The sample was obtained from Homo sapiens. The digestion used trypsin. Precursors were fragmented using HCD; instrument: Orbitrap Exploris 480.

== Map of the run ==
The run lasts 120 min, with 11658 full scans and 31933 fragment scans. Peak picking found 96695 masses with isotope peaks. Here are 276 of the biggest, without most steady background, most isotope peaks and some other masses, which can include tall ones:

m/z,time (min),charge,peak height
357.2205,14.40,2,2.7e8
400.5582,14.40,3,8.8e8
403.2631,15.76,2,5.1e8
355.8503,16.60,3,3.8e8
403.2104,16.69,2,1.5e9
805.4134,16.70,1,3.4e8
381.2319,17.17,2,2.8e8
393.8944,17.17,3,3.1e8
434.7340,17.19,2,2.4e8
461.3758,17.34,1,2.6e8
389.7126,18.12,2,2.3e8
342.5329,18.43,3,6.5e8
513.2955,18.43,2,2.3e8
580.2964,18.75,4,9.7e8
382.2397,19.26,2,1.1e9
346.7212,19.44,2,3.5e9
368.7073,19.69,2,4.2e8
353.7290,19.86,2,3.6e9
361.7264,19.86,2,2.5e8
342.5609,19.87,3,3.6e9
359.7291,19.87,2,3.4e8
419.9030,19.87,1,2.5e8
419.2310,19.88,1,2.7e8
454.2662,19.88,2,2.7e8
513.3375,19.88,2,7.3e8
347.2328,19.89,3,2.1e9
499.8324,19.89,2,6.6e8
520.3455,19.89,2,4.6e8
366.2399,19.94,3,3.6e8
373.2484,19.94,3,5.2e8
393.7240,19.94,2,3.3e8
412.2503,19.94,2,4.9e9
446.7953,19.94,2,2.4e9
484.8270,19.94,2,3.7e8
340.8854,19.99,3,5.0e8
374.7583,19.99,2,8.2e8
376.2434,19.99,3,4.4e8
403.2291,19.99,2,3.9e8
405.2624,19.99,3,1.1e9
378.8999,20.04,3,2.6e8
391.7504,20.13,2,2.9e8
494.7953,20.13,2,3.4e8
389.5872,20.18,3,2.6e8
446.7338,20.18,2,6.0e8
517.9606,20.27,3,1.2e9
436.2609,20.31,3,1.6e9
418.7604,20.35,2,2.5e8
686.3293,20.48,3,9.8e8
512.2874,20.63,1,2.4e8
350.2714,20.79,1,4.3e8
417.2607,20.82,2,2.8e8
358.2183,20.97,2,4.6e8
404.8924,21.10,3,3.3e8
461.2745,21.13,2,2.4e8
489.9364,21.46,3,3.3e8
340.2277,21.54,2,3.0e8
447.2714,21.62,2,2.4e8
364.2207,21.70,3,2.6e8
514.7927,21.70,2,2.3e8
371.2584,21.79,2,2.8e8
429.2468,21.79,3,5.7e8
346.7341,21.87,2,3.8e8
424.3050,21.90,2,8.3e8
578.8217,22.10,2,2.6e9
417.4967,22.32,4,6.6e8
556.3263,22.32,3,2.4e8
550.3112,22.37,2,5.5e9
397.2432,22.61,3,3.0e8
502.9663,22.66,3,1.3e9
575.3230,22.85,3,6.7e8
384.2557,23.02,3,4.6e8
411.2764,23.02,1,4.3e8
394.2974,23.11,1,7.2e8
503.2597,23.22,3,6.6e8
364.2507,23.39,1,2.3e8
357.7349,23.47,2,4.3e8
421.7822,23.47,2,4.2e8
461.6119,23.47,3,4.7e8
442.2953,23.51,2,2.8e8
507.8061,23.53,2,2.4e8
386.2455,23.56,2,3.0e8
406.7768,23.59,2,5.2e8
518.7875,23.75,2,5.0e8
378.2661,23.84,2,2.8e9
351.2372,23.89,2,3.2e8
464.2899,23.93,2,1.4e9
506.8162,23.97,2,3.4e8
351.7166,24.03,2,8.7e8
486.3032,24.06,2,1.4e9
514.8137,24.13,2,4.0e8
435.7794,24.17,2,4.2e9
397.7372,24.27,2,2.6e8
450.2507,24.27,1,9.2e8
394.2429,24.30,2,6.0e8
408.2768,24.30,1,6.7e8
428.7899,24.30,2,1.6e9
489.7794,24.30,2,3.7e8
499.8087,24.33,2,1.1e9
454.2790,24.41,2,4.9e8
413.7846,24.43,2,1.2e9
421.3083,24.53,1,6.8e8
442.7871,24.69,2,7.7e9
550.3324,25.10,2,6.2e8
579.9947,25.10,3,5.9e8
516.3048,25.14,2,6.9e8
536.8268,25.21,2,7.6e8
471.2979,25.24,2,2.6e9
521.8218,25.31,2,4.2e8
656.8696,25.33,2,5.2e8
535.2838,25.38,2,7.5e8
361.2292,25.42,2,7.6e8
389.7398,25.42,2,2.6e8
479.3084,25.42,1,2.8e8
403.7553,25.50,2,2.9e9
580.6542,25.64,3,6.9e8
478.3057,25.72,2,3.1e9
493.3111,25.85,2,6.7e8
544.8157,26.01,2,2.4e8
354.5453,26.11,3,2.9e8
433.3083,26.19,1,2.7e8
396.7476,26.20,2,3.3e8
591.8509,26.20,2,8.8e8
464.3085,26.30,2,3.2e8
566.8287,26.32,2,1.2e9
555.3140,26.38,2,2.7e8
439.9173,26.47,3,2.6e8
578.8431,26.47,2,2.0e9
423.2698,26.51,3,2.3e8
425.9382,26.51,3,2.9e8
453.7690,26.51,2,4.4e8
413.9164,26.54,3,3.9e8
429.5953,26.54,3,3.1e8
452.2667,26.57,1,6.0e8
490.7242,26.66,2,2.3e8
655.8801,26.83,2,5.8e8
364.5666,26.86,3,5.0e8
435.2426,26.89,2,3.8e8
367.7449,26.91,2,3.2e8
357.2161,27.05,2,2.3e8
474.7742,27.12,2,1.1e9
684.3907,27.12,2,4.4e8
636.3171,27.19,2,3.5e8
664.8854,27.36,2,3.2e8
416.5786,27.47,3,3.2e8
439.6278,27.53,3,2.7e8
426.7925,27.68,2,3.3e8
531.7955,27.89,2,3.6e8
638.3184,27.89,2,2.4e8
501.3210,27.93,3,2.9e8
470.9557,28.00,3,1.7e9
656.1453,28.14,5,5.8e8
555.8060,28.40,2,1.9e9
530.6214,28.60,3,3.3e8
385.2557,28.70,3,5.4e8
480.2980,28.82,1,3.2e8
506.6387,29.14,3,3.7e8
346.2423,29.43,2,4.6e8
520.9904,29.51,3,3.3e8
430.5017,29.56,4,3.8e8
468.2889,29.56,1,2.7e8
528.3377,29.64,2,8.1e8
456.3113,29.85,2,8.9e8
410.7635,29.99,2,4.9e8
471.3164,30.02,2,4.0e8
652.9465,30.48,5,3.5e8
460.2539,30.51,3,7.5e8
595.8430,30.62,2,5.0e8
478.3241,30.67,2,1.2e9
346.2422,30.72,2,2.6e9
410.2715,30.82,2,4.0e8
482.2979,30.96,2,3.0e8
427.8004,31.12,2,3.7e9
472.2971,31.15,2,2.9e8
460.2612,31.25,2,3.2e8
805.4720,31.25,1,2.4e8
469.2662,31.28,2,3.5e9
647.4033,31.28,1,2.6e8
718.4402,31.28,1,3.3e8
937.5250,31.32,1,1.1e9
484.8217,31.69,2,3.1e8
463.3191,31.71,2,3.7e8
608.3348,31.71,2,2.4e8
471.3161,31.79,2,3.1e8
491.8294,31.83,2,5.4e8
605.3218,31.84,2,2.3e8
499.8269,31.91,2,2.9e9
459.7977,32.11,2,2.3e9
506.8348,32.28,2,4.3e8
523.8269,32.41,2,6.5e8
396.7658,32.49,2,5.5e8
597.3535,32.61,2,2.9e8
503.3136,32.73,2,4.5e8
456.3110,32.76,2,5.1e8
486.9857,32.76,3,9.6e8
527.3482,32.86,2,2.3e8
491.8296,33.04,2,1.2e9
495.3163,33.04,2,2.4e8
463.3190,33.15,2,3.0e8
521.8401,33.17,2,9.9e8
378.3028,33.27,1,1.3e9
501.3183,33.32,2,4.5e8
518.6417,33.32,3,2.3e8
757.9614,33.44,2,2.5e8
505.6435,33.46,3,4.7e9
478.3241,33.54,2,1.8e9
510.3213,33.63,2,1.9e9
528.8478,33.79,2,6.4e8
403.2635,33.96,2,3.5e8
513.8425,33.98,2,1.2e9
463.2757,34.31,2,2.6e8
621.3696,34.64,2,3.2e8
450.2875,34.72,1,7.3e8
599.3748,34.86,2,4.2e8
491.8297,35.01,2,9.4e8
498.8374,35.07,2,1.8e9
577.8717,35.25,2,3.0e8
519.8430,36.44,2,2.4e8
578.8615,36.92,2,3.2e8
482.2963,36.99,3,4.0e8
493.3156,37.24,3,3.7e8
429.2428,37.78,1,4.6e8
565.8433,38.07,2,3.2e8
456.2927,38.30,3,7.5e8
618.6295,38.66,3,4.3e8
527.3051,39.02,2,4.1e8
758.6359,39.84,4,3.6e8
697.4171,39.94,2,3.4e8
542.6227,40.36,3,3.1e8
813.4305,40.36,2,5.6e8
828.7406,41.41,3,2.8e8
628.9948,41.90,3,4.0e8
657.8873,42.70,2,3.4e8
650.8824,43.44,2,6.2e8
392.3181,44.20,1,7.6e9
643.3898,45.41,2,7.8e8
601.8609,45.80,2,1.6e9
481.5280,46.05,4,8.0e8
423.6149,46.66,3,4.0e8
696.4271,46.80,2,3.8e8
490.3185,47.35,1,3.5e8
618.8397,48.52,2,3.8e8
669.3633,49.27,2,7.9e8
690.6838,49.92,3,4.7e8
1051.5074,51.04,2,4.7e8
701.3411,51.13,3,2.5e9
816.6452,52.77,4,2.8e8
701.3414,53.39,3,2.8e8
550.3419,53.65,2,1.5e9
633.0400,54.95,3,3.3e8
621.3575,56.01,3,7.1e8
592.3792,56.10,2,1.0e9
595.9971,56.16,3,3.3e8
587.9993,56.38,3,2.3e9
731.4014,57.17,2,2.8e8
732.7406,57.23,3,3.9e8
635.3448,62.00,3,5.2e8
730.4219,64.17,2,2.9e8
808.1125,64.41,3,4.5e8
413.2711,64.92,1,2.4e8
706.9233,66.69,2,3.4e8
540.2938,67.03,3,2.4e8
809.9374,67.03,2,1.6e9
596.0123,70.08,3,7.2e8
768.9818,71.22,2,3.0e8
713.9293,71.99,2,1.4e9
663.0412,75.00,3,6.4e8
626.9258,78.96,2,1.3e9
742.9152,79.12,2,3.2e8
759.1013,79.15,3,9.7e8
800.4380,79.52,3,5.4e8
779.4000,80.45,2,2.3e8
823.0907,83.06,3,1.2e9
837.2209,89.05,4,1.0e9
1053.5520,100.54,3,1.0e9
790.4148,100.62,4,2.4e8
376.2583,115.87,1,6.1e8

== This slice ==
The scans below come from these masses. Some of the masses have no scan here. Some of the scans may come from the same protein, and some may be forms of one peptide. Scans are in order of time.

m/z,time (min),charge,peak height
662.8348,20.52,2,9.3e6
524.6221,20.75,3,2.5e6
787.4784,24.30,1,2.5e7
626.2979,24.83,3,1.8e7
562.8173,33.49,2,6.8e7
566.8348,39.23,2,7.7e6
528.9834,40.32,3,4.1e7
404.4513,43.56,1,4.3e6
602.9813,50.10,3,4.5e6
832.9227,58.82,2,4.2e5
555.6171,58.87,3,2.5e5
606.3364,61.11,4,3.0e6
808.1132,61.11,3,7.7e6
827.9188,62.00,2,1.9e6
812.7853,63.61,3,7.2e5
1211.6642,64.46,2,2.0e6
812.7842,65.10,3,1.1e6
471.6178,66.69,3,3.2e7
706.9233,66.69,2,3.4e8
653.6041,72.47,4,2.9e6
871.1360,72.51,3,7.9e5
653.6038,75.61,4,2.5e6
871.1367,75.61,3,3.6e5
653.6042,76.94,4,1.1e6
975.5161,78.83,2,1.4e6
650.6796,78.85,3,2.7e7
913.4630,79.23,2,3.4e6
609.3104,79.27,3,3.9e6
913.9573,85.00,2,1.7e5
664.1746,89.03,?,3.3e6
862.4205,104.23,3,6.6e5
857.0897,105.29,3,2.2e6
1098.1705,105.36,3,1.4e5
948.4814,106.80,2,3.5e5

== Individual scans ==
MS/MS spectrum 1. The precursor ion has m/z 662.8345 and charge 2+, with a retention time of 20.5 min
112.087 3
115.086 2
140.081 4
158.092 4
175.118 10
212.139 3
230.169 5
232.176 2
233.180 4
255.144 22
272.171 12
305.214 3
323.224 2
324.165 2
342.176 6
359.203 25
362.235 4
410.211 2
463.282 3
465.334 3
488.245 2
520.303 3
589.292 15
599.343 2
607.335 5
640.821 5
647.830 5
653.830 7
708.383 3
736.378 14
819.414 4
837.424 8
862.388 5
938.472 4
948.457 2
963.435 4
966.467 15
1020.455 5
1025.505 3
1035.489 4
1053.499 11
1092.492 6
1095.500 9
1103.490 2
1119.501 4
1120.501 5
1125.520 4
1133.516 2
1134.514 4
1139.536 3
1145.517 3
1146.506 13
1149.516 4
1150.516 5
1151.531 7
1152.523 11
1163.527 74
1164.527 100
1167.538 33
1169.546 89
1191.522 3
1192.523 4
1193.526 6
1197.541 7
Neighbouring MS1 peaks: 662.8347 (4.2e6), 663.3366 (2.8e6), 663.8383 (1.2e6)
Proposed sequence: (tmtpro)-GTGSETESPR (confidence 99%)
Protein: Fibrinogen alpha chain (FGA, P02671)
Interpreted peaks: 175.118: y1; 272.171: y2; 359.203: y3; 488.245: y4; 589.292: y5; 862.388: y8; 963.435: y9; 362.235: b1; 463.282: b2; 520.303: b3; 607.335: b4; 736.378: b5; 837.424: b6; 966.467: b7; 1053.499: b8; 158.092: y1-NH3; 255.144: y2-NH3; 342.176: y3-NH3; 819.414: b6-H2O; 948.457: b7-H2O; 1035.489: b8-H2O; 708.383: a5; 938.472: a7; 1025.505: a8; 653.830: precursor-H2O^2+; 112.087: R-NH3 immonium; 305.214: whole tag

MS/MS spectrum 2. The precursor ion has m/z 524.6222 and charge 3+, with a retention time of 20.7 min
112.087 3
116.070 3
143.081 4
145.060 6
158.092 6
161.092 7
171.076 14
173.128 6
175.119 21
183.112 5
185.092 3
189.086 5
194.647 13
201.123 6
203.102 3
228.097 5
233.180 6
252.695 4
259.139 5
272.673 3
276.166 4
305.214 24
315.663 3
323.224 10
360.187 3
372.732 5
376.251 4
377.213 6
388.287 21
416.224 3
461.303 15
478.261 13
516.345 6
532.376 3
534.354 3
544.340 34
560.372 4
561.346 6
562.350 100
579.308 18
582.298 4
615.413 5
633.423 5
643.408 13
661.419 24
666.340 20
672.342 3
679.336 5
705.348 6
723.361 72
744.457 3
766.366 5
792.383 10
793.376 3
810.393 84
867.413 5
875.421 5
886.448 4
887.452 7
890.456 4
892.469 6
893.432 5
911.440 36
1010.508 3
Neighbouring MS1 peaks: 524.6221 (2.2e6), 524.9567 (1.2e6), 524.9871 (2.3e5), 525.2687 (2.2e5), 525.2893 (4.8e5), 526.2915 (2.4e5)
Proposed sequence: EK(tmtpro)VTSGSTTTTR (confidence 99%)
Protein: Fibrinogen alpha chain (FGA, P02671)
Interpreted peaks: 175.119: y1; 276.166: y2; 377.213: y3; 478.261: y4; 579.308: y5; 666.340: y6; 723.361: y7; 810.393: y8; 911.440: y9; 1010.508: y10; 562.350: b2; 661.419: b3; 158.092: y1-NH3; 259.139: y2-NH3; 360.187: y3-NH3; 705.348: y7-H2O; 792.383: y8-H2O; 893.432: y9-H2O; 544.340: b2-H2O; 272.673: b2-H2O^2+; 643.408: b3-H2O; 744.457: b4-H2O; 372.732: b4-H2O^2+; 534.354: a2; 633.423: a3; 145.060: internal-SG; 161.092: internal-TS-CO; 171.076: internal-TS-H2O; 173.128: internal-VT-CO; 183.112: internal-VT-H2O; 185.092: internal-TT-H2O; 189.086: internal-TS; 201.123: internal-VT; 203.102: internal-TT; 532.376: internal-K(tmtpro)V; 112.087: R-NH3 immonium; 305.214: whole tag

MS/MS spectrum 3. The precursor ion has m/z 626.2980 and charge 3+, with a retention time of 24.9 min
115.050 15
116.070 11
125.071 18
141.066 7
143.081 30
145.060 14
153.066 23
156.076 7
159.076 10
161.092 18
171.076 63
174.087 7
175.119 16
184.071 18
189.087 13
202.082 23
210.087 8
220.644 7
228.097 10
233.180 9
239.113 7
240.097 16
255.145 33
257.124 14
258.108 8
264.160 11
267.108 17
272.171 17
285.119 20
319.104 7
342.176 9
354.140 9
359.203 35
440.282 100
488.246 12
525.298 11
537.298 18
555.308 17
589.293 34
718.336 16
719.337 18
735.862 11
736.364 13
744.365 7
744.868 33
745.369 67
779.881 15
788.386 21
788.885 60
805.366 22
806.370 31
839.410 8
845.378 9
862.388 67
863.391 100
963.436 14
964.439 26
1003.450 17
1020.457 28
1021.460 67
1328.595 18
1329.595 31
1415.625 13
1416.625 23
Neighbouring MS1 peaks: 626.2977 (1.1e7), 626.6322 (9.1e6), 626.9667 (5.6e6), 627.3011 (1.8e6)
Against scan 1, the neutral mass is about 552.22 Da heavier. The peaks in common include scan 1's y1, y2, y3, y4, y5, y8 and y9.
Proposed sequence: (tmtpro)-GGSTSYGTGSETESPR (confidence 99%)
Protein: Fibrinogen alpha chain (FGA, P02671)
Interpreted peaks: 175.119: y1; 272.171: y2; 359.203: y3; 488.246: y4; 589.293: y5; 718.336: y6; 805.366: y7; 862.388: y8; 963.436: y9; 1020.457: y10; 255.145: y2-NH3; 342.176: y3-NH3

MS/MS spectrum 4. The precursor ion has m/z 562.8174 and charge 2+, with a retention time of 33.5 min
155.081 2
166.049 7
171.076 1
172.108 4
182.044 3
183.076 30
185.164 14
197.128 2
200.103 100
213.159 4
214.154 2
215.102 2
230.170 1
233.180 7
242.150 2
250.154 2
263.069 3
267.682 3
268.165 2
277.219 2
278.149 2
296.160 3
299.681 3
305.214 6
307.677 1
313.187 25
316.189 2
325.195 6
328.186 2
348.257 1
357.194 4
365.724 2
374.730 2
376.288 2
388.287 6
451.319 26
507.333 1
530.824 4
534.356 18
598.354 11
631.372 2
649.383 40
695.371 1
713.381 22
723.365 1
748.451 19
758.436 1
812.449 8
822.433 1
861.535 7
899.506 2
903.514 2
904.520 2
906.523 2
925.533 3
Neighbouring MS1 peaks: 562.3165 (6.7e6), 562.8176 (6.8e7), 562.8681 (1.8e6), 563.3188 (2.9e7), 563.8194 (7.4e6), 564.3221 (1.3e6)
Proposed sequence: AQLVDM(ox)K(tmtpro) (confidence 99%)
Protein: Fibrinogen alpha chain (FGA, P02671)
Interpreted peaks: 451.319: y1; 598.354: y2; 713.381: y3; 812.449: y4; 925.533: y5; 200.103: b2; 313.187: b3; 534.356: y2-CH4SO; 649.383: y3-CH4SO; 695.371: y3-H2O; 748.451: y4-CH4SO; 861.535: y5-CH4SO; 183.076: b2-NH3; 296.160: b3-NH3; 172.108: a2; 185.164: internal-LV-CO; 213.159: internal-LV; 214.154: internal-QL-CO; 215.102: internal-VD; 242.150: internal-QL; 263.069: internal-DM(ox); 328.186: internal-LVD; 305.214: whole tag

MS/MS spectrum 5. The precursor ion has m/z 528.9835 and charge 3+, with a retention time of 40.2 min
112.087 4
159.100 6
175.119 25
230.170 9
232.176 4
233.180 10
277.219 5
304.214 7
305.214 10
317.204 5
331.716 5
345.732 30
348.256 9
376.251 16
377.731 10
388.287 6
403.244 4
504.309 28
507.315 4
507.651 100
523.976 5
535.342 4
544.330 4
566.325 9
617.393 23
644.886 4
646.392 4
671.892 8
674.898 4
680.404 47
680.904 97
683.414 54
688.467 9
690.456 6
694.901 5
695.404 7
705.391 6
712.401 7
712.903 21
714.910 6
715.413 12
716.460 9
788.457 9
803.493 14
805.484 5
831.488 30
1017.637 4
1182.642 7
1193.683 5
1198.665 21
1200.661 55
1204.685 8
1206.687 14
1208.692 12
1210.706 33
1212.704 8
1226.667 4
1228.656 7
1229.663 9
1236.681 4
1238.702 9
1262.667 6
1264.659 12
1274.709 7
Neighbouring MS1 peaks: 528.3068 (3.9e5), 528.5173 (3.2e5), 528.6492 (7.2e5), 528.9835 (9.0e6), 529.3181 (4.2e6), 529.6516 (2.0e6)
Proposed sequence: (tmtpro)-AQLVDM(ox)K(tmtpro)R (confidence 99%)
Protein: Fibrinogen alpha chain (FGA, P02671)
Interpreted peaks: 175.119: y1; 304.214: y2^2+; 377.731: y3^2+; 376.251: b1; 504.309: b2; 617.393: b3; 716.460: b4; 831.488: b5; 690.456: y3-CH4SO; 345.732: y3-CH4SO^2+; 805.484: y4-CH4SO; 1017.637: y6-CH4SO; 348.256: a1; 688.467: a4; 803.493: a5; 507.651: precursor-CH4SO^3+; 112.087: R-NH3 immonium; 305.214: whole tag

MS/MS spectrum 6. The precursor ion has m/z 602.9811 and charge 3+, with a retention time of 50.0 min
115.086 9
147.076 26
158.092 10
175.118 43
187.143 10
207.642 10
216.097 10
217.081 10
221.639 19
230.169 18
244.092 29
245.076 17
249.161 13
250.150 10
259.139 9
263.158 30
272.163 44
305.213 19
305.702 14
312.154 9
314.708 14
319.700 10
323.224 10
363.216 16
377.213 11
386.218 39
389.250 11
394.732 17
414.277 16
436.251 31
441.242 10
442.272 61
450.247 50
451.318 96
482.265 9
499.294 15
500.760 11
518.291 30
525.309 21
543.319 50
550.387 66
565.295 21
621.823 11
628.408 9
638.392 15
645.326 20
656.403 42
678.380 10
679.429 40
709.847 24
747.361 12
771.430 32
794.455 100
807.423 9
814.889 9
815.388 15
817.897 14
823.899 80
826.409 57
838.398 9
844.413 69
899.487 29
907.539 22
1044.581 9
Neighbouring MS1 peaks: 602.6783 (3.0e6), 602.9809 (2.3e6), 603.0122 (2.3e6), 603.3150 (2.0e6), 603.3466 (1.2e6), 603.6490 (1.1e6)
Proposed sequence: (tmtpro)-MELERPGGN(deam)EITR (confidence 95%)
Protein: Fibrinogen alpha chain (FGA, P02671)
Interpreted peaks: 175.118: y1; 389.250: y3; 518.291: y4; 747.361: y7; 844.413: y8; 500.760: y9^2+; 621.823: y11^2+; 436.251: b1; 565.295: b2; 678.380: b3; 807.423: b4; 482.265: b5^2+; 645.326: b9^2+; 709.847: b10^2+; 158.092: y1-NH3; 259.139: y2-NH3; 826.409: y8-H2O; 305.213: whole tag

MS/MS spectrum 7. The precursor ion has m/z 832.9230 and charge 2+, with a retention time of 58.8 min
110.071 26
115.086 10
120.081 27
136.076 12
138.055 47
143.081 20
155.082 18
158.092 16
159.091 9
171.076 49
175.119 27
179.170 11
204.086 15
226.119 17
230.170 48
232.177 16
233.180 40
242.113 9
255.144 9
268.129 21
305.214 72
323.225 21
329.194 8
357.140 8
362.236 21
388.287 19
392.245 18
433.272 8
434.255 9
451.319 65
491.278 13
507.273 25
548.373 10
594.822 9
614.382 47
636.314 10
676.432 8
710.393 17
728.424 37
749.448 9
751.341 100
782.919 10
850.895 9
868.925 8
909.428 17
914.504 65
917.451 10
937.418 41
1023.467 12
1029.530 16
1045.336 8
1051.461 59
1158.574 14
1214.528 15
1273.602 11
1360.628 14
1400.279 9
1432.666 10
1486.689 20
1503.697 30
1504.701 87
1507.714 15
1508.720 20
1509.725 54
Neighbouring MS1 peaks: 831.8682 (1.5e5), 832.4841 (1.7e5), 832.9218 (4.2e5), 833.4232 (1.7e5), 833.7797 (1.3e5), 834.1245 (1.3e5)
Proposed sequence: (tmtpro)-SDEDWNYK(tmtpro) (confidence 99%)
Protein: Fibrinogen alpha chain (FGA, P02671)
Interpreted peaks: 451.319: y1; 614.382: y2; 728.424: y3; 914.504: y4; 1029.530: y5; 1158.574: y6; 1273.602: y7; 392.245: b1; 507.273: b2; 636.314: b3; 751.341: b4; 937.418: b5; 1051.461: b6; 1214.528: b7; 909.428: a5; 1023.467: a6; 136.076: Y immonium; 159.091: W immonium; 305.214: whole tag

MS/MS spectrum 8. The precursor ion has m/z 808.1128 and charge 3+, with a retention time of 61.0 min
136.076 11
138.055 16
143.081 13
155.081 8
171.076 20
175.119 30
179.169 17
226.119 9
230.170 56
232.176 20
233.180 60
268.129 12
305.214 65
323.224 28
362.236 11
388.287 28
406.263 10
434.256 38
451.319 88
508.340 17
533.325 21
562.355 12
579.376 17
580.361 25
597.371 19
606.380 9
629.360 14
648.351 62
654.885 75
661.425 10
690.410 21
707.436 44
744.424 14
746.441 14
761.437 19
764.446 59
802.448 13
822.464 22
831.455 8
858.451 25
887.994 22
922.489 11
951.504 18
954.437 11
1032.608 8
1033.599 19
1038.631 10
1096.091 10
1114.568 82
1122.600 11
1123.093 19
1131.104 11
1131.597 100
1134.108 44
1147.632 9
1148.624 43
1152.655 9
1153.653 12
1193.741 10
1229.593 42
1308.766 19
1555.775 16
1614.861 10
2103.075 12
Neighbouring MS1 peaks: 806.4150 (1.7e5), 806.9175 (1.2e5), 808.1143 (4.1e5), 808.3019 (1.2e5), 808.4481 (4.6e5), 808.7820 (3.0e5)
Proposed sequence: (tmtpro)-EVDLK(tmtpro)DYEDQQK(tmtpro) (confidence 99%)
Protein: Fibrinogen alpha chain (FGA, P02671)
Interpreted peaks: 451.319: y1; 579.376: y2; 707.436: y3; 822.464: y4; 951.504: y5; 1114.568: y6; 1229.593: y7; 831.455: y8^2+; 887.994: y9^2+; 434.256: b1; 533.325: b2; 648.351: b3; 761.437: b4; 1193.741: b5; 597.371: b5^2+; 1308.766: b6; 654.885: b6^2+; 858.451: b9^2+; 922.489: b10^2+; 562.355: y2-NH3; 690.410: y3-NH3; 406.263: a1; 136.076: Y immonium; 305.214: whole tag

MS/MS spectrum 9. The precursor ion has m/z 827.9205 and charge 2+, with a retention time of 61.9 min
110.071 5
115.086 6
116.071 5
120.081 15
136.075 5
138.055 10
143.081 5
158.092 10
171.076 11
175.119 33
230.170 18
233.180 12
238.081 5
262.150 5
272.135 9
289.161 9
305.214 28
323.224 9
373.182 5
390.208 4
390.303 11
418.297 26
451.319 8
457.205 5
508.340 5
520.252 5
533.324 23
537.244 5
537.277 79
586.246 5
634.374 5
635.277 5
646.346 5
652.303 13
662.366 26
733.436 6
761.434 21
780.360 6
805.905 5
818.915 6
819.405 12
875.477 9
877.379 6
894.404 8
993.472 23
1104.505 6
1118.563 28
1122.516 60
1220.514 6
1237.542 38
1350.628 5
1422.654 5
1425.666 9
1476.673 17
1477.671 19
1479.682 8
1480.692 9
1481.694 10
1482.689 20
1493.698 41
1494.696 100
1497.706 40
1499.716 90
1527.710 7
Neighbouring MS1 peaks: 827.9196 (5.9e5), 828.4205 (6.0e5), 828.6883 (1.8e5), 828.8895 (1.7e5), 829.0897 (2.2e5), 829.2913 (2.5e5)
Proposed sequence: (tmtpro)-IDEVNQDFTNR (confidence 99%)
Protein: Fibrinogen alpha chain (FGA, P02671)
Interpreted peaks: 175.119: y1; 289.161: y2; 390.208: y3; 537.277: y4; 652.303: y5; 780.360: y6; 894.404: y7; 993.472: y8; 1122.516: y9; 1237.542: y10; 418.297: b1; 533.324: b2; 662.366: b3; 761.434: b4; 875.477: b5; 1118.563: b7; 158.092: y1-NH3; 272.135: y2-NH3; 373.182: y3-NH3; 520.252: y4-NH3; 635.277: y5-NH3; 877.379: y7-NH3; 1104.505: y9-H2O; 1220.514: y10-NH3; 390.303: a1; 634.374: a3; 733.436: a4; 818.915: precursor-H2O^2+; 819.405: precursor-NH3^2+; 457.205: internal-VNQD; 120.081: F immonium; 305.214: whole tag

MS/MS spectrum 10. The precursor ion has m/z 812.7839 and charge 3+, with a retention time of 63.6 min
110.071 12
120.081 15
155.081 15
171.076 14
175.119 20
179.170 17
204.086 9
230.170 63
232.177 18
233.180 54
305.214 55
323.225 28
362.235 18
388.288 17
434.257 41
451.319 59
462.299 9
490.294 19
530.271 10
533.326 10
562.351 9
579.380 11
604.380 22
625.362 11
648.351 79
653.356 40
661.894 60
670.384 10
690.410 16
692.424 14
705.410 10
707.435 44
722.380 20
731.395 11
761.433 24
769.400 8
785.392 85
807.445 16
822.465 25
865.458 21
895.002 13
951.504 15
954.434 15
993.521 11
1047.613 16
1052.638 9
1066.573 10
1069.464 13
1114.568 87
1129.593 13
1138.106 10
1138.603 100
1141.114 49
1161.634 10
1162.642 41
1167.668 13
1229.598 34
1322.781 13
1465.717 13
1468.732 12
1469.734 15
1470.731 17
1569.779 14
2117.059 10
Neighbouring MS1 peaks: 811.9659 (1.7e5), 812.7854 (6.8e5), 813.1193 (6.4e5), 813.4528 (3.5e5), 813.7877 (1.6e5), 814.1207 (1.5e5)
Proposed sequence: unassigned

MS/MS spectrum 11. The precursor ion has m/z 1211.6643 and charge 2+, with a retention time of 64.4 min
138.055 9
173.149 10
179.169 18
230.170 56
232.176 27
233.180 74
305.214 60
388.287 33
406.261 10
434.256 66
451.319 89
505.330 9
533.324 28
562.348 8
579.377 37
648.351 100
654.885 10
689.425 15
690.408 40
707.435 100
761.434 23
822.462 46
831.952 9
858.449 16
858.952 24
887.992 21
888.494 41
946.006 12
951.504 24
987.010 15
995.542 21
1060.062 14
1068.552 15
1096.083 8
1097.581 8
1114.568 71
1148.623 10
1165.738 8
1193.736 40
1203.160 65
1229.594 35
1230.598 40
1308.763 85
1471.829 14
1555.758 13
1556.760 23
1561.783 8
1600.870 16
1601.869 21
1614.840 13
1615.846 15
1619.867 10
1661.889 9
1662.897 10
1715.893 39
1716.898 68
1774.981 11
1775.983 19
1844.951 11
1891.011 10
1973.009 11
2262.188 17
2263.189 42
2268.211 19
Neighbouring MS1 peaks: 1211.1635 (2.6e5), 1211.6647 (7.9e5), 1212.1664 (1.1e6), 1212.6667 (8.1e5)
The same neutral mass as scan 8, at another charge, but 3 min later. Recurring here: scan 8's y1, y2, y3, y4, y5, y6, y7 and y9^2+.
Proposed sequence: (tmtpro)-EVDLK(tmtpro)DYEDQQK(tmtpro) (confidence 99%)
Protein: Fibrinogen alpha chain (FGA, P02671)
Interpreted peaks: 451.319: y1; 579.377: y2; 707.435: y3; 822.462: y4; 951.504: y5; 1114.568: y6; 1229.594: y7; 1661.889: y8; 1774.981: y9; 887.992: y9^2+; 434.256: b1; 533.324: b2; 648.351: b3; 761.434: b4; 1193.736: b5; 1308.763: b6; 654.885: b6^2+; 1471.829: b7; 1600.870: b8; 1715.893: b9; 858.449: b9^2+; 562.348: y2-NH3; 689.425: y3-H2O; 690.408: y3-NH3; 406.261: a1; 505.330: a2; 1165.738: a5; 1203.160: precursor-NH3^2+; 305.214: whole tag; 858.952: b9^2+ 13C; 888.494: y9^2+ 13C; 1230.598: y7 13C; 1601.869: b8 13C; 1662.897: y8 13C; 1716.898: b9 13C; 1775.983: y9 13C

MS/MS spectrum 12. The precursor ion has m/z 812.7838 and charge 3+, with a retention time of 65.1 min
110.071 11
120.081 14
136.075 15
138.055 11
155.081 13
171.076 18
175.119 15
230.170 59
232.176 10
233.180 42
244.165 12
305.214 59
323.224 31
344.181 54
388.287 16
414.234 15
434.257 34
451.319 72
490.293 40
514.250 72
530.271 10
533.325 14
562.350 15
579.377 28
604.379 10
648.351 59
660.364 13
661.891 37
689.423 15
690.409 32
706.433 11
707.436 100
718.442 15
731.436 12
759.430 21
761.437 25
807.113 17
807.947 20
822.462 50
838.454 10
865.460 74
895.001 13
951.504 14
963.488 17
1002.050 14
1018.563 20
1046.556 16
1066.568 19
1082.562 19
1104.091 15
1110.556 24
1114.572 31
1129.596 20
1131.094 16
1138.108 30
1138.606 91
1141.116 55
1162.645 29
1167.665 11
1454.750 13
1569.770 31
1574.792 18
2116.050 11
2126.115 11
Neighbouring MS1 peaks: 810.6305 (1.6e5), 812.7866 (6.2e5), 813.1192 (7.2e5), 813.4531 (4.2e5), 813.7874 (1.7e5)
Proposed sequence: no reliable match

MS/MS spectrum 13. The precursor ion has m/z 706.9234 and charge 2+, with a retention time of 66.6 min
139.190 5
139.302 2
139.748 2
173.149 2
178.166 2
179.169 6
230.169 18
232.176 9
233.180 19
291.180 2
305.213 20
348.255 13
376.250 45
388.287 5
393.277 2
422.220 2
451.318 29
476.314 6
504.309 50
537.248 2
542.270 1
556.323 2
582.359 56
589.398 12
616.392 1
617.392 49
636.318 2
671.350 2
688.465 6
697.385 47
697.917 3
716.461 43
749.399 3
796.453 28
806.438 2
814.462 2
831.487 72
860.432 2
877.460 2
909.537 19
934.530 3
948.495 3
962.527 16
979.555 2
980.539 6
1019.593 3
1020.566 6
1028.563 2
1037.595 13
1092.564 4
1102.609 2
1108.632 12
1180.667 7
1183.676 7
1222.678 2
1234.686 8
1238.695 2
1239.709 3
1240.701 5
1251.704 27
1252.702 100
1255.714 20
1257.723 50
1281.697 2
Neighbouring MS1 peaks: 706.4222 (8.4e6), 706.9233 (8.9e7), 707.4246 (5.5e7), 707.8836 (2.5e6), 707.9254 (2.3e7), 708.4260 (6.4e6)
Against scan 5, this peptide measures about 172.10 Da lighter. Shared peaks include scan 5's b1, b2, b3, b4 and b5.
Proposed sequence: (tmtpro)-AQLVDMK(tmtpro) (confidence 99%)
Protein: Fibrinogen alpha chain (FGA, P02671)
Interpreted peaks: 451.318: y1; 582.359: y2; 697.385: y3; 796.453: y4; 909.537: y5; 1037.595: y6; 376.250: b1; 504.309: b2; 617.392: b3; 716.461: b4; 831.487: b5; 962.527: b6; 1019.593: y6-H2O; 1020.566: y6-NH3; 814.462: b5-NH3; 348.255: a1; 476.314: a2; 589.398: a3; 688.465: a4; 934.530: a6; 697.917: precursor-H2O^2+; 305.213: whole tag

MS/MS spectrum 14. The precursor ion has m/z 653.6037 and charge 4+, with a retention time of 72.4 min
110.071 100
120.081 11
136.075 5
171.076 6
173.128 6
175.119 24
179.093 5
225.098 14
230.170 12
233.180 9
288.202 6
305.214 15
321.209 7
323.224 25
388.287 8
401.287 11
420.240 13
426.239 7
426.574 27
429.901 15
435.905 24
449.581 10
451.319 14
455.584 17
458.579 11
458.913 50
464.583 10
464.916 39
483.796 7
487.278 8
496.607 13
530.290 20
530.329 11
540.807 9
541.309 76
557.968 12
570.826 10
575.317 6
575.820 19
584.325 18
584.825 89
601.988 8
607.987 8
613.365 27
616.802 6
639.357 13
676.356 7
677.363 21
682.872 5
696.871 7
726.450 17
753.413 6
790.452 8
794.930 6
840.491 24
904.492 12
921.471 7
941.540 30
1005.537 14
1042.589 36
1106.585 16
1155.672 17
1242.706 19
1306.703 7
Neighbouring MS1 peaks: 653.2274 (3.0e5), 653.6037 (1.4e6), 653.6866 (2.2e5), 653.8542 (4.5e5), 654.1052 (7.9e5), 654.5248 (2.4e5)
Proposed sequence: (tmtpro)-N(deam)NK(tmtpro)DSHSLTTNIM(ox)EILR (confidence 95%) or (tmtpro)-NN(deam)K(tmtpro)DSHSLTTNIM(ox)EILR (confidence 5%)
Localization is not certain.
Protein: Fibrinogen alpha chain (FGA, P02671)
Interpreted peaks (best match): 175.119: y1; 288.202: y2; 401.287: y3; 530.329: y4; 677.363: y5; 790.452: y6; 904.492: y7; 1005.537: y8; 1106.585: y9; 1306.703: y11; 420.240: b1; 483.796: b3^2+; 541.309: b4^2+; 584.825: b5^2+; 435.905: b6^3+; 696.871: b7^2+; 464.916: b7^3+; 753.413: b8^2+; 607.987: b11^3+; 613.365: y5-CH4SO; 726.450: y6-CH4SO; 840.491: y7-CH4SO; 941.540: y8-CH4SO; 1042.589: y9-CH4SO; 1155.672: y10-CH4SO; 1242.706: y11-CH4SO; 575.820: b5-H2O^2+; 794.930: b9-H2O^2+; 225.098: internal-SH; 110.071: H immonium; 305.214: whole tag

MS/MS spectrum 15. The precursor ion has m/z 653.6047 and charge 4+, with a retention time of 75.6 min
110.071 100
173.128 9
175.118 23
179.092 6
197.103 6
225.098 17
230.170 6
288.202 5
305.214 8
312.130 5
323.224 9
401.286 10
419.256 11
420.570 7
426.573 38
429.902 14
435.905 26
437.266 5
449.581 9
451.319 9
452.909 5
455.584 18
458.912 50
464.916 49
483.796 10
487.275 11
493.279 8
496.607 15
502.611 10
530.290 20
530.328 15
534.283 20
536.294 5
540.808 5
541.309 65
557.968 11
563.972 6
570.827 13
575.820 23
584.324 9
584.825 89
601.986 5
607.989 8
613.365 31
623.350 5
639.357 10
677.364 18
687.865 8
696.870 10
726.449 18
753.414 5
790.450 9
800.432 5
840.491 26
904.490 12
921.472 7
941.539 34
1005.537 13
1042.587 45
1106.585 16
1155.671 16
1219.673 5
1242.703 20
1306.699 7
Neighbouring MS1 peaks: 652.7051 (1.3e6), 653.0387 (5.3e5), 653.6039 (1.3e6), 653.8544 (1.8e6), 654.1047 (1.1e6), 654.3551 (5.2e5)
The same precursor as scan 14, but 3 min later. A modification may sit on another residue here, which would move the fragments between the two sites. The peaks in common include scan 14's y3, y4, y5, y6, y7, y8, y9 and y11.
Proposed sequence: (tmtpro)-NN(deam)K(tmtpro)DSHSLTTNIM(ox)EILR (confidence 95%)
Protein: Fibrinogen alpha chain (FGA, P02671)
Interpreted peaks: 175.118: y1; 288.202: y2; 401.286: y3; 530.328: y4; 677.364: y5; 790.450: y6; 904.490: y7; 1005.537: y8; 1106.585: y9; 1219.673: y10; 1306.699: y11; 419.256: b1; 534.283: b2; 483.796: b3^2+; 541.309: b4^2+; 584.825: b5^2+; 435.905: b6^3+; 696.870: b7^2+; 464.916: b7^3+; 753.414: b8^2+; 502.611: b8^3+; 536.294: b9^3+; 607.989: b11^3+; 613.365: y5-CH4SO; 726.449: y6-CH4SO; 840.491: y7-CH4SO; 941.539: y8-CH4SO; 1042.587: y9-CH4SO; 1155.671: y10-CH4SO; 1242.703: y11-CH4SO; 575.820: b5-H2O^2+; 687.865: b7-H2O^2+; 197.103: internal-SH-CO; 225.098: internal-SH; 312.130: internal-SHS; 110.071: H immonium; 305.214: whole tag

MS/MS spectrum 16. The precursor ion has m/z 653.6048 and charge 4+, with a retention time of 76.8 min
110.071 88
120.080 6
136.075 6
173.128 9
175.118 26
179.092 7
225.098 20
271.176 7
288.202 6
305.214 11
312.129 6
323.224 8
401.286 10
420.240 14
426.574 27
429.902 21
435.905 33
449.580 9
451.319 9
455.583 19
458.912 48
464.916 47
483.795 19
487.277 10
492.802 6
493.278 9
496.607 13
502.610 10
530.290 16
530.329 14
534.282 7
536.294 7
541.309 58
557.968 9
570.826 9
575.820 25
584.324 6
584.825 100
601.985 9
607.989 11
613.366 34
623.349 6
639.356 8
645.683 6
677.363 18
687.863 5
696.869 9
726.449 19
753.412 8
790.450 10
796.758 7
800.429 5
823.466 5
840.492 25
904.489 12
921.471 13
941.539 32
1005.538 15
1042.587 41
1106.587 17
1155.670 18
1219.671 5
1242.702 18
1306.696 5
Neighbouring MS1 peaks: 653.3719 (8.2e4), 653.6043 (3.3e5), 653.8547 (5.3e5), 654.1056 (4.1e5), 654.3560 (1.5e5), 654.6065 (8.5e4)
The same precursor as scan 15. A modification may sit on another residue here, which would move the fragments between the two sites. Shared peaks include scan 15's y4, y5, y6, y7, y8, y9, y10 and y11.
Proposed sequence: (tmtpro)-N(deam)NK(tmtpro)DSHSLTTNIM(ox)EILR (confidence 90%) or (tmtpro)-NN(deam)K(tmtpro)DSHSLTTNIM(ox)EILR (confidence 10%)
Localization is not certain.
Protein: Fibrinogen alpha chain (FGA, P02671)
Interpreted peaks (best match): 175.118: y1; 288.202: y2; 401.286: y3; 530.329: y4; 677.363: y5; 790.450: y6; 904.489: y7; 1005.538: y8; 1106.587: y9; 1219.671: y10; 1306.696: y11; 420.240: b1; 534.282: b2; 483.795: b3^2+; 541.309: b4^2+; 584.825: b5^2+; 435.905: b6^3+; 696.869: b7^2+; 464.916: b7^3+; 753.412: b8^2+; 502.610: b8^3+; 536.294: b9^3+; 607.989: b11^3+; 645.683: b12^3+; 271.176: y2-NH3; 613.366: y5-CH4SO; 726.449: y6-CH4SO; 840.492: y7-CH4SO; 941.539: y8-CH4SO; 1042.587: y9-CH4SO; 1155.670: y10-CH4SO; 1242.702: y11-CH4SO; 575.820: b5-H2O^2+; 687.863: b7-H2O^2+; 225.098: internal-SH; 312.129: internal-SHS; 110.071: H immonium; 305.214: whole tag

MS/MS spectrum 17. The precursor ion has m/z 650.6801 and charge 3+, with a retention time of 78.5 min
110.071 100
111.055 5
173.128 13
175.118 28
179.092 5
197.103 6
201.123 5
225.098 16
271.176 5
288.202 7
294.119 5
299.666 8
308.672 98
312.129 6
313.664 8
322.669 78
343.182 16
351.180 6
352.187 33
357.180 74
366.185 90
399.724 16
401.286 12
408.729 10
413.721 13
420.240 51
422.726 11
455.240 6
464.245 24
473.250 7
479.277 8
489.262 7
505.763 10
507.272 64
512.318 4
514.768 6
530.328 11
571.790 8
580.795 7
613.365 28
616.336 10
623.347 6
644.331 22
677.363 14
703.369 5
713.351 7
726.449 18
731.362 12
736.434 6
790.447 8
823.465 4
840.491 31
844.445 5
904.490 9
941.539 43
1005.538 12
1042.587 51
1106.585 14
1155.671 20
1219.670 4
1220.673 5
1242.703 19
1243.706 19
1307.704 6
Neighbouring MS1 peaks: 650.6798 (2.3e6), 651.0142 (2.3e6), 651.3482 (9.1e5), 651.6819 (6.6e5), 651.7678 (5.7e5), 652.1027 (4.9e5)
Against scan 14, the neutral mass is about 661.37 Da lighter. The peaks in common include scan 14's y2, y3, y4, y5, y6, y7, y8 and y9. Shifted by that mass, divided by the ion's charge: scan 14's b7^2+ to 366.185 (b4^2+ here), b8^2+ to 422.726 (b5^2+ here).
Proposed sequence: (tmtpro)-DSHSLTTNIM(ox)EILR (confidence 99%)
Protein: Fibrinogen alpha chain (FGA, P02671)
Interpreted peaks: 175.118: y1; 288.202: y2; 401.286: y3; 530.328: y4; 677.363: y5; 790.447: y6; 904.490: y7; 1005.538: y8; 1106.585: y9; 1219.670: y10; 420.240: b1; 507.272: b2; 644.331: b3; 322.669: b3^2+; 731.362: b4; 366.185: b4^2+; 844.445: b5; 422.726: b5^2+; 473.250: b6^2+; 580.795: b8^2+; 271.176: y2-NH3; 512.318: y4-H2O; 613.365: y5-CH4SO; 726.449: y6-CH4SO; 840.491: y7-CH4SO; 941.539: y8-CH4SO; 1042.587: y9-CH4SO; 1155.671: y10-CH4SO; 1242.703: y11-CH4SO; 489.262: b2-H2O; 313.664: b3-H2O^2+; 713.351: b4-H2O; 357.180: b4-H2O^2+; 413.721: b5-H2O^2+; 464.245: b6-H2O^2+; 514.768: b7-H2O^2+; 571.790: b8-H2O^2+; 479.277: a2; 616.336: a3; 703.369: a4; 173.128: internal-SL-CO; 197.103: internal-SH-CO; 201.123: internal-SL; 225.098: internal-SH; 294.119: internal-SHS-H2O; 312.129: internal-SHS; 110.071: H immonium; 1220.673: y10 13C; 1243.706: y11-CH4SO 13C

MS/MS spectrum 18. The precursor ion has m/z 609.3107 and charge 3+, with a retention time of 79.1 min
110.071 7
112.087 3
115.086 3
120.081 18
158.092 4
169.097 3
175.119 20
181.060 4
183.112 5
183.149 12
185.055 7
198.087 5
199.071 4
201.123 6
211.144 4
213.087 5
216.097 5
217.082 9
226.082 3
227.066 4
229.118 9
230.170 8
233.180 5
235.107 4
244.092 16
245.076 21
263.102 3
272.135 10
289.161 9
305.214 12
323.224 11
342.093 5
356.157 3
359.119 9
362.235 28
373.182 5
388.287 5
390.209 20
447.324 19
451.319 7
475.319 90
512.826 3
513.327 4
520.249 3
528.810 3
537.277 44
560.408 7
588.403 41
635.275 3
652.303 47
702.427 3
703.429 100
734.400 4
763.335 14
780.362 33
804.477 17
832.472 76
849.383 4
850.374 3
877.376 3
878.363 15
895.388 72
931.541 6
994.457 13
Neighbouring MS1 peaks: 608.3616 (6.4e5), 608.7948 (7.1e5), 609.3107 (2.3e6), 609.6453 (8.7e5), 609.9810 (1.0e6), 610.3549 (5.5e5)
Compared with scan 9, this peptide measures about 171.08 Da heavier. Recurring here: scan 9's y1, y2, y3, y4, y5 and y6.
Proposed sequence: (tmtpro)-GLIDEVN(deam)QDFTNR (confidence 98%)
Protein: Fibrinogen alpha chain (FGA, P02671)
Interpreted peaks: 175.119: y1; 289.161: y2; 390.209: y3; 537.277: y4; 652.303: y5; 780.362: y6; 895.388: y7; 994.457: y8; 362.235: b1; 475.319: b2; 588.403: b3; 703.429: b4; 832.472: b5; 931.541: b6; 158.092: y1-NH3; 272.135: y2-NH3; 373.182: y3-NH3; 520.249: y4-NH3; 635.275: y5-NH3; 763.335: y6-NH3; 877.376: y7-H2O; 878.363: y7-NH3; 447.324: a2; 560.408: a3; 804.477: a5; 198.087: internal-TN-H2O; 201.123: internal-ID-CO; 216.097: internal-TN; 217.082: internal-DE-CO; 227.066: internal-DE-H2O; 229.118: internal-ID; 235.107: internal-DF-CO; 244.092: internal-N(deam)Q; 245.076: internal-DE; 263.102: internal-DF; 359.119: internal-N(deam)QD; 112.087: R-NH3 immonium; 120.081: F immonium; 305.214: whole tag

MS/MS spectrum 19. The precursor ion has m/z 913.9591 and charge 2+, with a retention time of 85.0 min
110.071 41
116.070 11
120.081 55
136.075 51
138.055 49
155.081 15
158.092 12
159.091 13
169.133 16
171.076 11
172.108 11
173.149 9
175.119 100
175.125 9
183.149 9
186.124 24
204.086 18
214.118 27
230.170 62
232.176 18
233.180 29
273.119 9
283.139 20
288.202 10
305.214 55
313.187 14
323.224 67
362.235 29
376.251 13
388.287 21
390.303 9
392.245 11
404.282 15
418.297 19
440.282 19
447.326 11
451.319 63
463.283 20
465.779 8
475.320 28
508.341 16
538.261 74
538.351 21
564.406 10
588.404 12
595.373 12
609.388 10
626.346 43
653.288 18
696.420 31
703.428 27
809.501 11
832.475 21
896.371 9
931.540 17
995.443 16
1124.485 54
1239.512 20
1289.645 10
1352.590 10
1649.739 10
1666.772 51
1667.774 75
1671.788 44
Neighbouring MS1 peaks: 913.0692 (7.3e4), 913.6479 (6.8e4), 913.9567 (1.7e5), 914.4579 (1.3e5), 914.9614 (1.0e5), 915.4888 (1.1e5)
Against scan 18, this peptide measures about 0.99 Da heavier. The peaks in common include scan 18's b1, b2, b3, b4, b5, b6 and y1. Shifted by that mass: that scan's y4 to 538.261, y5 to 653.288, y7 to 896.371, y8 to 995.443.
Proposed sequence: (tmtpro)-GLIDEVNQ(deam)DFTN(deam)R (confidence 80%) or (tmtpro)-GLIDEVN(deam)QDFTN(deam)R (confidence 15%)
Localization is not certain.
Protein: Fibrinogen alpha chain (FGA, P02671)
Interpreted peaks (best match): 175.119: y1; 538.261: y4; 653.288: y5; 896.371: y7; 995.443: y8; 1124.485: y9; 1239.512: y10; 1352.590: y11; 362.235: b1; 475.320: b2; 588.404: b3; 703.428: b4; 832.475: b5; 931.540: b6; 1289.645: b9; 158.092: y1-NH3; 273.119: y2-NH3; 447.326: a2; 120.081: F immonium; 305.214: whole tag

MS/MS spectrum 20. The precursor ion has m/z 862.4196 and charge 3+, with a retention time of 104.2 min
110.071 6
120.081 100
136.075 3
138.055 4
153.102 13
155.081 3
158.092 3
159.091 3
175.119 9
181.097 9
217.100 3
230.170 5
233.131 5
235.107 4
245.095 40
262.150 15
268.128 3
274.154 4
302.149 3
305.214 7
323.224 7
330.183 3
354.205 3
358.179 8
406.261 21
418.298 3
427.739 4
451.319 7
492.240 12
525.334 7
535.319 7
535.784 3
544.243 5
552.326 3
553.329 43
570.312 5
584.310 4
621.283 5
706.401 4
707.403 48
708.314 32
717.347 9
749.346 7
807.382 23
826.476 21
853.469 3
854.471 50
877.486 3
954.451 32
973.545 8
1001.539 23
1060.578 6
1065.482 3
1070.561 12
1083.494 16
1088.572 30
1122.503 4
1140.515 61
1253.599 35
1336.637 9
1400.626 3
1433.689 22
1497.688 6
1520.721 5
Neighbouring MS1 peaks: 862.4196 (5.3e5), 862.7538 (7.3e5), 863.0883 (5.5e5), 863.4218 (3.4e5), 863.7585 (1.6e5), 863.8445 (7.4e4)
Proposed sequence: (tmtpro)-TFPGFFSPM(ox)LGEFVSETESR (confidence 99%)
Protein: Fibrinogen alpha chain (FGA, P02671)
Interpreted peaks: 175.119: y1; 262.150: y2; 492.240: y4; 621.283: y5; 708.314: y6; 807.382: y7; 954.451: y8; 1083.494: y9; 1140.515: y10; 1253.599: y11; 1400.626: y12; 1497.688: y13; 749.346: y13^2+; 406.261: b1; 553.329: b2; 707.403: b4; 854.471: b5; 1001.539: b6; 1088.572: b7; 158.092: y1-NH3; 1065.482: y9-H2O; 1122.503: y10-H2O; 1336.637: y12-CH4SO; 1433.689: y13-CH4SO; 717.347: y13-CH4SO^2+; 1520.721: y14-CH4SO; 535.319: b2-H2O; 1070.561: b7-H2O; 525.334: a2; 826.476: a5; 973.545: a6; 1060.578: a7; 155.081: internal-PG; 217.100: internal-PM(ox)-CO; 235.107: internal-FS; 245.095: internal-PM(ox); 302.149: internal-FPG; 358.179: internal-PM(ox)L; 544.243: internal-PM(ox)LGE; 120.081: F immonium; 305.214: whole tag

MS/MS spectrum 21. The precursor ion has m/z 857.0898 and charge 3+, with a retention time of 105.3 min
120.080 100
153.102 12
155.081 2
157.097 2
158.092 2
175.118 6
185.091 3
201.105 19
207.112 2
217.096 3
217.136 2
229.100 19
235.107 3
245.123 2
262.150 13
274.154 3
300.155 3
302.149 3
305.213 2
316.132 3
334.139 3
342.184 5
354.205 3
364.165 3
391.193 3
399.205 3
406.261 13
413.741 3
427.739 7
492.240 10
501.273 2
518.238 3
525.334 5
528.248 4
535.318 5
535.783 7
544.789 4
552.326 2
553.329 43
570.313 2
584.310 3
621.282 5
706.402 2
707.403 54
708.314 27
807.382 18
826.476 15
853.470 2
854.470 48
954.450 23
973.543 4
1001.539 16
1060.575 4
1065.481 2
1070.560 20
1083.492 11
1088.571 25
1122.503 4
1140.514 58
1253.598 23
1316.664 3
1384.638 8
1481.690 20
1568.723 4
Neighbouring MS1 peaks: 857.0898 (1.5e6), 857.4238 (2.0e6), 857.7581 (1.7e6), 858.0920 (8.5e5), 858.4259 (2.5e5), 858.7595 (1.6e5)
Relative to scan 20, this peptide measures about 15.99 Da lighter. The peaks in common include that scan's y4, y5, y6, y7, y8, y9, y10 and y11. Moved by the same mass: that scan's y12 to 1384.638, y13 to 1481.690.
Proposed sequence: (tmtpro)-TFPGFFSPMLGEFVSETESR (confidence 99%)
Protein: Fibrinogen alpha chain (FGA, P02671)
Interpreted peaks: 175.118: y1; 262.150: y2; 391.193: y3; 492.240: y4; 621.282: y5; 708.314: y6; 807.382: y7; 954.450: y8; 1083.492: y9; 1140.514: y10; 1253.598: y11; 1384.638: y12; 1481.690: y13; 1568.723: y14; 406.261: b1; 553.329: b2; 707.403: b4; 854.470: b5; 1001.539: b6; 1088.571: b7; 1316.664: b9; 158.092: y1-NH3; 245.123: y2-NH3; 1065.481: y9-H2O; 1122.503: y10-H2O; 535.318: b2-H2O; 1070.560: b7-H2O; 525.334: a2; 826.476: a5; 973.543: a6; 1060.575: a7; 155.081: internal-PG; 157.097: internal-SP-CO; 185.091: internal-SP; 201.105: internal-PM-CO; 207.112: internal-FS-CO; 217.096: internal-FS-H2O; 229.100: internal-PM; 235.107: internal-FS; 300.155: internal-LGE; 302.149: internal-FPG; 316.132: internal-SPM; 334.139: internal-GEF; 342.184: internal-PML; 399.205: internal-PMLG; 528.248: internal-PMLGE; 120.080: F immonium; 305.213: whole tag

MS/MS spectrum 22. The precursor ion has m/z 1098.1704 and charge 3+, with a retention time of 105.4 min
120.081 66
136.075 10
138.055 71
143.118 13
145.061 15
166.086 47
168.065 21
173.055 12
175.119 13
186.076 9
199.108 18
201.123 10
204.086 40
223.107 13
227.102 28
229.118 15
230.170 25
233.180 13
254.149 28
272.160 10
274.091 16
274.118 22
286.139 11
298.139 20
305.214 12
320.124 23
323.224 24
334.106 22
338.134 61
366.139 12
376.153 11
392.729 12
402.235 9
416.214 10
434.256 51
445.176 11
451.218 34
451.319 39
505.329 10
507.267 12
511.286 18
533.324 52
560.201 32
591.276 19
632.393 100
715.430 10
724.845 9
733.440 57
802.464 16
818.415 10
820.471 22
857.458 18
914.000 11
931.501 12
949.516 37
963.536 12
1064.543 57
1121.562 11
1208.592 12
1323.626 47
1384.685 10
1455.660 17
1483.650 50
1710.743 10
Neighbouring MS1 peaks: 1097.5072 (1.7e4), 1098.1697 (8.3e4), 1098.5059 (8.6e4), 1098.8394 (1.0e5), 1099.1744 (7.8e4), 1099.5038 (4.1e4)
Proposed sequence: (tmtpro)-EVVTSEDGSDC(cam)PEAM(ox)DLGTLSGIGTLDGF (confidence 70%) or (tmtpro)-EVVTSEDGSDC(cam)P(ox)EAMDLGTLSGIGTLDGF (confidence 25%)
Localization is not certain.
Protein: Fibrinogen alpha chain (FGA, P02671)
Interpreted peaks (best match): 166.086: y1; 223.107: y2; 338.134: y3; 451.218: y4; 434.256: b1; 533.324: b2; 632.393: b3; 733.440: b4; 820.471: b5; 949.516: b6; 1064.543: b7; 1121.562: b8; 1208.592: b9; 1323.626: b10; 1483.650: b11; 320.124: y3-H2O; 591.276: y6-H2O; 715.430: b4-H2O; 802.464: b5-H2O; 931.501: b6-H2O; 505.329: a2; 1455.660: a11; 145.061: internal-GS; 173.055: internal-DG; 199.108: internal-PE-CO; 201.123: internal-VT; 227.102: internal-PE; 229.118: internal-DL; 254.149: internal-LGT-H2O; 272.160: internal-LGT; 286.139: internal-DLG; 298.139: internal-PEA; 334.106: internal-AM(ox)D; 376.153: internal-M(ox)DL; 445.176: internal-PEAM(ox); 560.201: internal-PEAM(ox)D; 120.081: F immonium; 305.214: whole tag

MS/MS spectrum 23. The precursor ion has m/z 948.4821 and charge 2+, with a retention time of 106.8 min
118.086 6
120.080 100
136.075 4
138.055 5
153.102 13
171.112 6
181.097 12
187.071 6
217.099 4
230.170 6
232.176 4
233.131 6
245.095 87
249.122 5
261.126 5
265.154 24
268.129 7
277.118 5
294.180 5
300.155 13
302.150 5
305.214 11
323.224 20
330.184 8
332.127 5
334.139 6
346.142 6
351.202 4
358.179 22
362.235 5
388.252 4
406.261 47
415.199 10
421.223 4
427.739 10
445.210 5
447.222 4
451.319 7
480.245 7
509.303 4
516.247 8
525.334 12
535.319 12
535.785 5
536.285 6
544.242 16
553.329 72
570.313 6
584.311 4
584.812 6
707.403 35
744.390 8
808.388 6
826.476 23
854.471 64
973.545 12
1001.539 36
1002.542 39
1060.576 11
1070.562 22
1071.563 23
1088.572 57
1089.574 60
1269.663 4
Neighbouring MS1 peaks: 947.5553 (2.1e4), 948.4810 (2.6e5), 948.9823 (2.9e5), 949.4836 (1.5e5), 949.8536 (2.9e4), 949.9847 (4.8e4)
Against scan 20, this peptide measures about 689.29 Da lighter. The peaks in common include scan 20's b1, b2, b4, b5, b6 and b7. Shifted by that mass: that scan's y13 to 808.388 (y7 here).
Proposed sequence: (tmtpro)-TFPGFFSPM(ox)LGEFV (confidence 80%) or (tmtpro)-TFPGFFSP(ox)MLGEFV (confidence 15%)
Localization is not certain.
Protein: Fibrinogen alpha chain (FGA, P02671)
Interpreted peaks (best match): 118.086: y1; 265.154: y2; 808.388: y7; 406.261: b1; 553.329: b2; 707.403: b4; 854.471: b5; 1001.539: b6; 1088.572: b7; 744.390: y7-CH4SO; 535.319: b2-H2O; 1070.562: b7-H2O; 525.334: a2; 826.476: a5; 973.545: a6; 1060.576: a7; 171.112: internal-LG; 187.071: internal-GE; 217.099: internal-PM(ox)-CO; 233.131: internal-M(ox)L-CO; 245.095: internal-PM(ox); 249.122: internal-EF-CO; 261.126: internal-M(ox)L; 277.118: internal-EF; 300.155: internal-LGE; 302.150: internal-FPG; 332.127: internal-SPM(ox); 334.139: internal-GEF; 358.179: internal-PM(ox)L; 415.199: internal-PM(ox)LG; 445.210: internal-SPM(ox)L; 447.222: internal-LGEF; 544.242: internal-PM(ox)LGE; 120.080: F immonium; 305.214: whole tag; 1002.542: b6 13C; 1071.563: b7-H2O 13C; 1089.574: b7 13C

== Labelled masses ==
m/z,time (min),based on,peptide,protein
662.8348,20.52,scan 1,(tmtpro)-GTGSETESPR,FGA
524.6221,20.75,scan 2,EK(tmtpro)VTSGSTTTTR,FGA
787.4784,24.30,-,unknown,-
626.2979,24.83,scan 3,(tmtpro)-GGSTSYGTGSETESPR,FGA
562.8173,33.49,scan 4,AQLVDM(ox)K(tmtpro),FGA
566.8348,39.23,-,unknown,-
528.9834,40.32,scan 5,(tmtpro)-AQLVDM(ox)K(tmtpro)R,FGA
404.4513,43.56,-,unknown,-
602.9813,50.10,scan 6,(tmtpro)-MELERPGGN(deam)EITR,FGA
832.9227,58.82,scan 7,(tmtpro)-SDEDWNYK(tmtpro),FGA
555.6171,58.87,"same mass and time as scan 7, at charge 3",(tmtpro)-SDEDWNYK(tmtpro),FGA
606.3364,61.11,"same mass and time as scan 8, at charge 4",(tmtpro)-EVDLK(tmtpro)DYEDQQK(tmtpro),FGA
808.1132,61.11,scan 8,(tmtpro)-EVDLK(tmtpro)DYEDQQK(tmtpro),FGA
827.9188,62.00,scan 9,(tmtpro)-IDEVNQDFTNR,FGA
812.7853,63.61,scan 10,unknown,-
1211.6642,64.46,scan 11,(tmtpro)-EVDLK(tmtpro)DYEDQQK(tmtpro),FGA
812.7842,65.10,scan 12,unknown,-
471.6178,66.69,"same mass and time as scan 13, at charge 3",(tmtpro)-AQLVDMK(tmtpro),FGA
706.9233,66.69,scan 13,(tmtpro)-AQLVDMK(tmtpro),FGA
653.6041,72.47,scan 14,(tmtpro)-N(deam)NK(tmtpro)DSHSLTTNIM(ox)EILR (site uncertain),FGA
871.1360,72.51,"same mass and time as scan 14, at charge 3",(tmtpro)-N(deam)NK(tmtpro)DSHSLTTNIM(ox)EILR (site uncertain),FGA
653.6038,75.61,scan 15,(tmtpro)-NN(deam)K(tmtpro)DSHSLTTNIM(ox)EILR,FGA
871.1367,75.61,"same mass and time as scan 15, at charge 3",(tmtpro)-NN(deam)K(tmtpro)DSHSLTTNIM(ox)EILR,FGA
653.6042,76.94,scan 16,(tmtpro)-N(deam)NK(tmtpro)DSHSLTTNIM(ox)EILR (site uncertain),FGA
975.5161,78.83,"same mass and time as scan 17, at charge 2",(tmtpro)-DSHSLTTNIM(ox)EILR,FGA
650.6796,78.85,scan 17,(tmtpro)-DSHSLTTNIM(ox)EILR,FGA
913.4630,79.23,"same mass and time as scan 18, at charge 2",(tmtpro)-GLIDEVN(deam)QDFTNR,FGA
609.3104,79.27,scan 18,(tmtpro)-GLIDEVN(deam)QDFTNR,FGA
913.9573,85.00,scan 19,(tmtpro)-GLIDEVNQ(deam)DFTN(deam)R (site uncertain),FGA
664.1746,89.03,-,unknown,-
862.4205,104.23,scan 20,(tmtpro)-TFPGFFSPM(ox)LGEFVSETESR,FGA
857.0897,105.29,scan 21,(tmtpro)-TFPGFFSPMLGEFVSETESR,FGA
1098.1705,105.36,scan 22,(tmtpro)-EVVTSEDGSDC(cam)PEAM(ox)DLGTLSGIGTLDGF (site uncertain),FGA
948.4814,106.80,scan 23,(tmtpro)-TFPGFFSPM(ox)LGEFV (site uncertain),FGA

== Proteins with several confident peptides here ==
- Scans 1, 2, 3, 4, 5, 6, 7, 8, 9, 11, 13, 14, 15, 16, 17, 18, 19, 20, 21, 22 and 23: 15 peptides of Fibrinogen alpha chain (FGA, P02671). These scans cover residues 56-63, 72-84, 98-114, 161-168, 191-202, 259-287, 447-458, 481-509 and 528-547 of its 866 residues.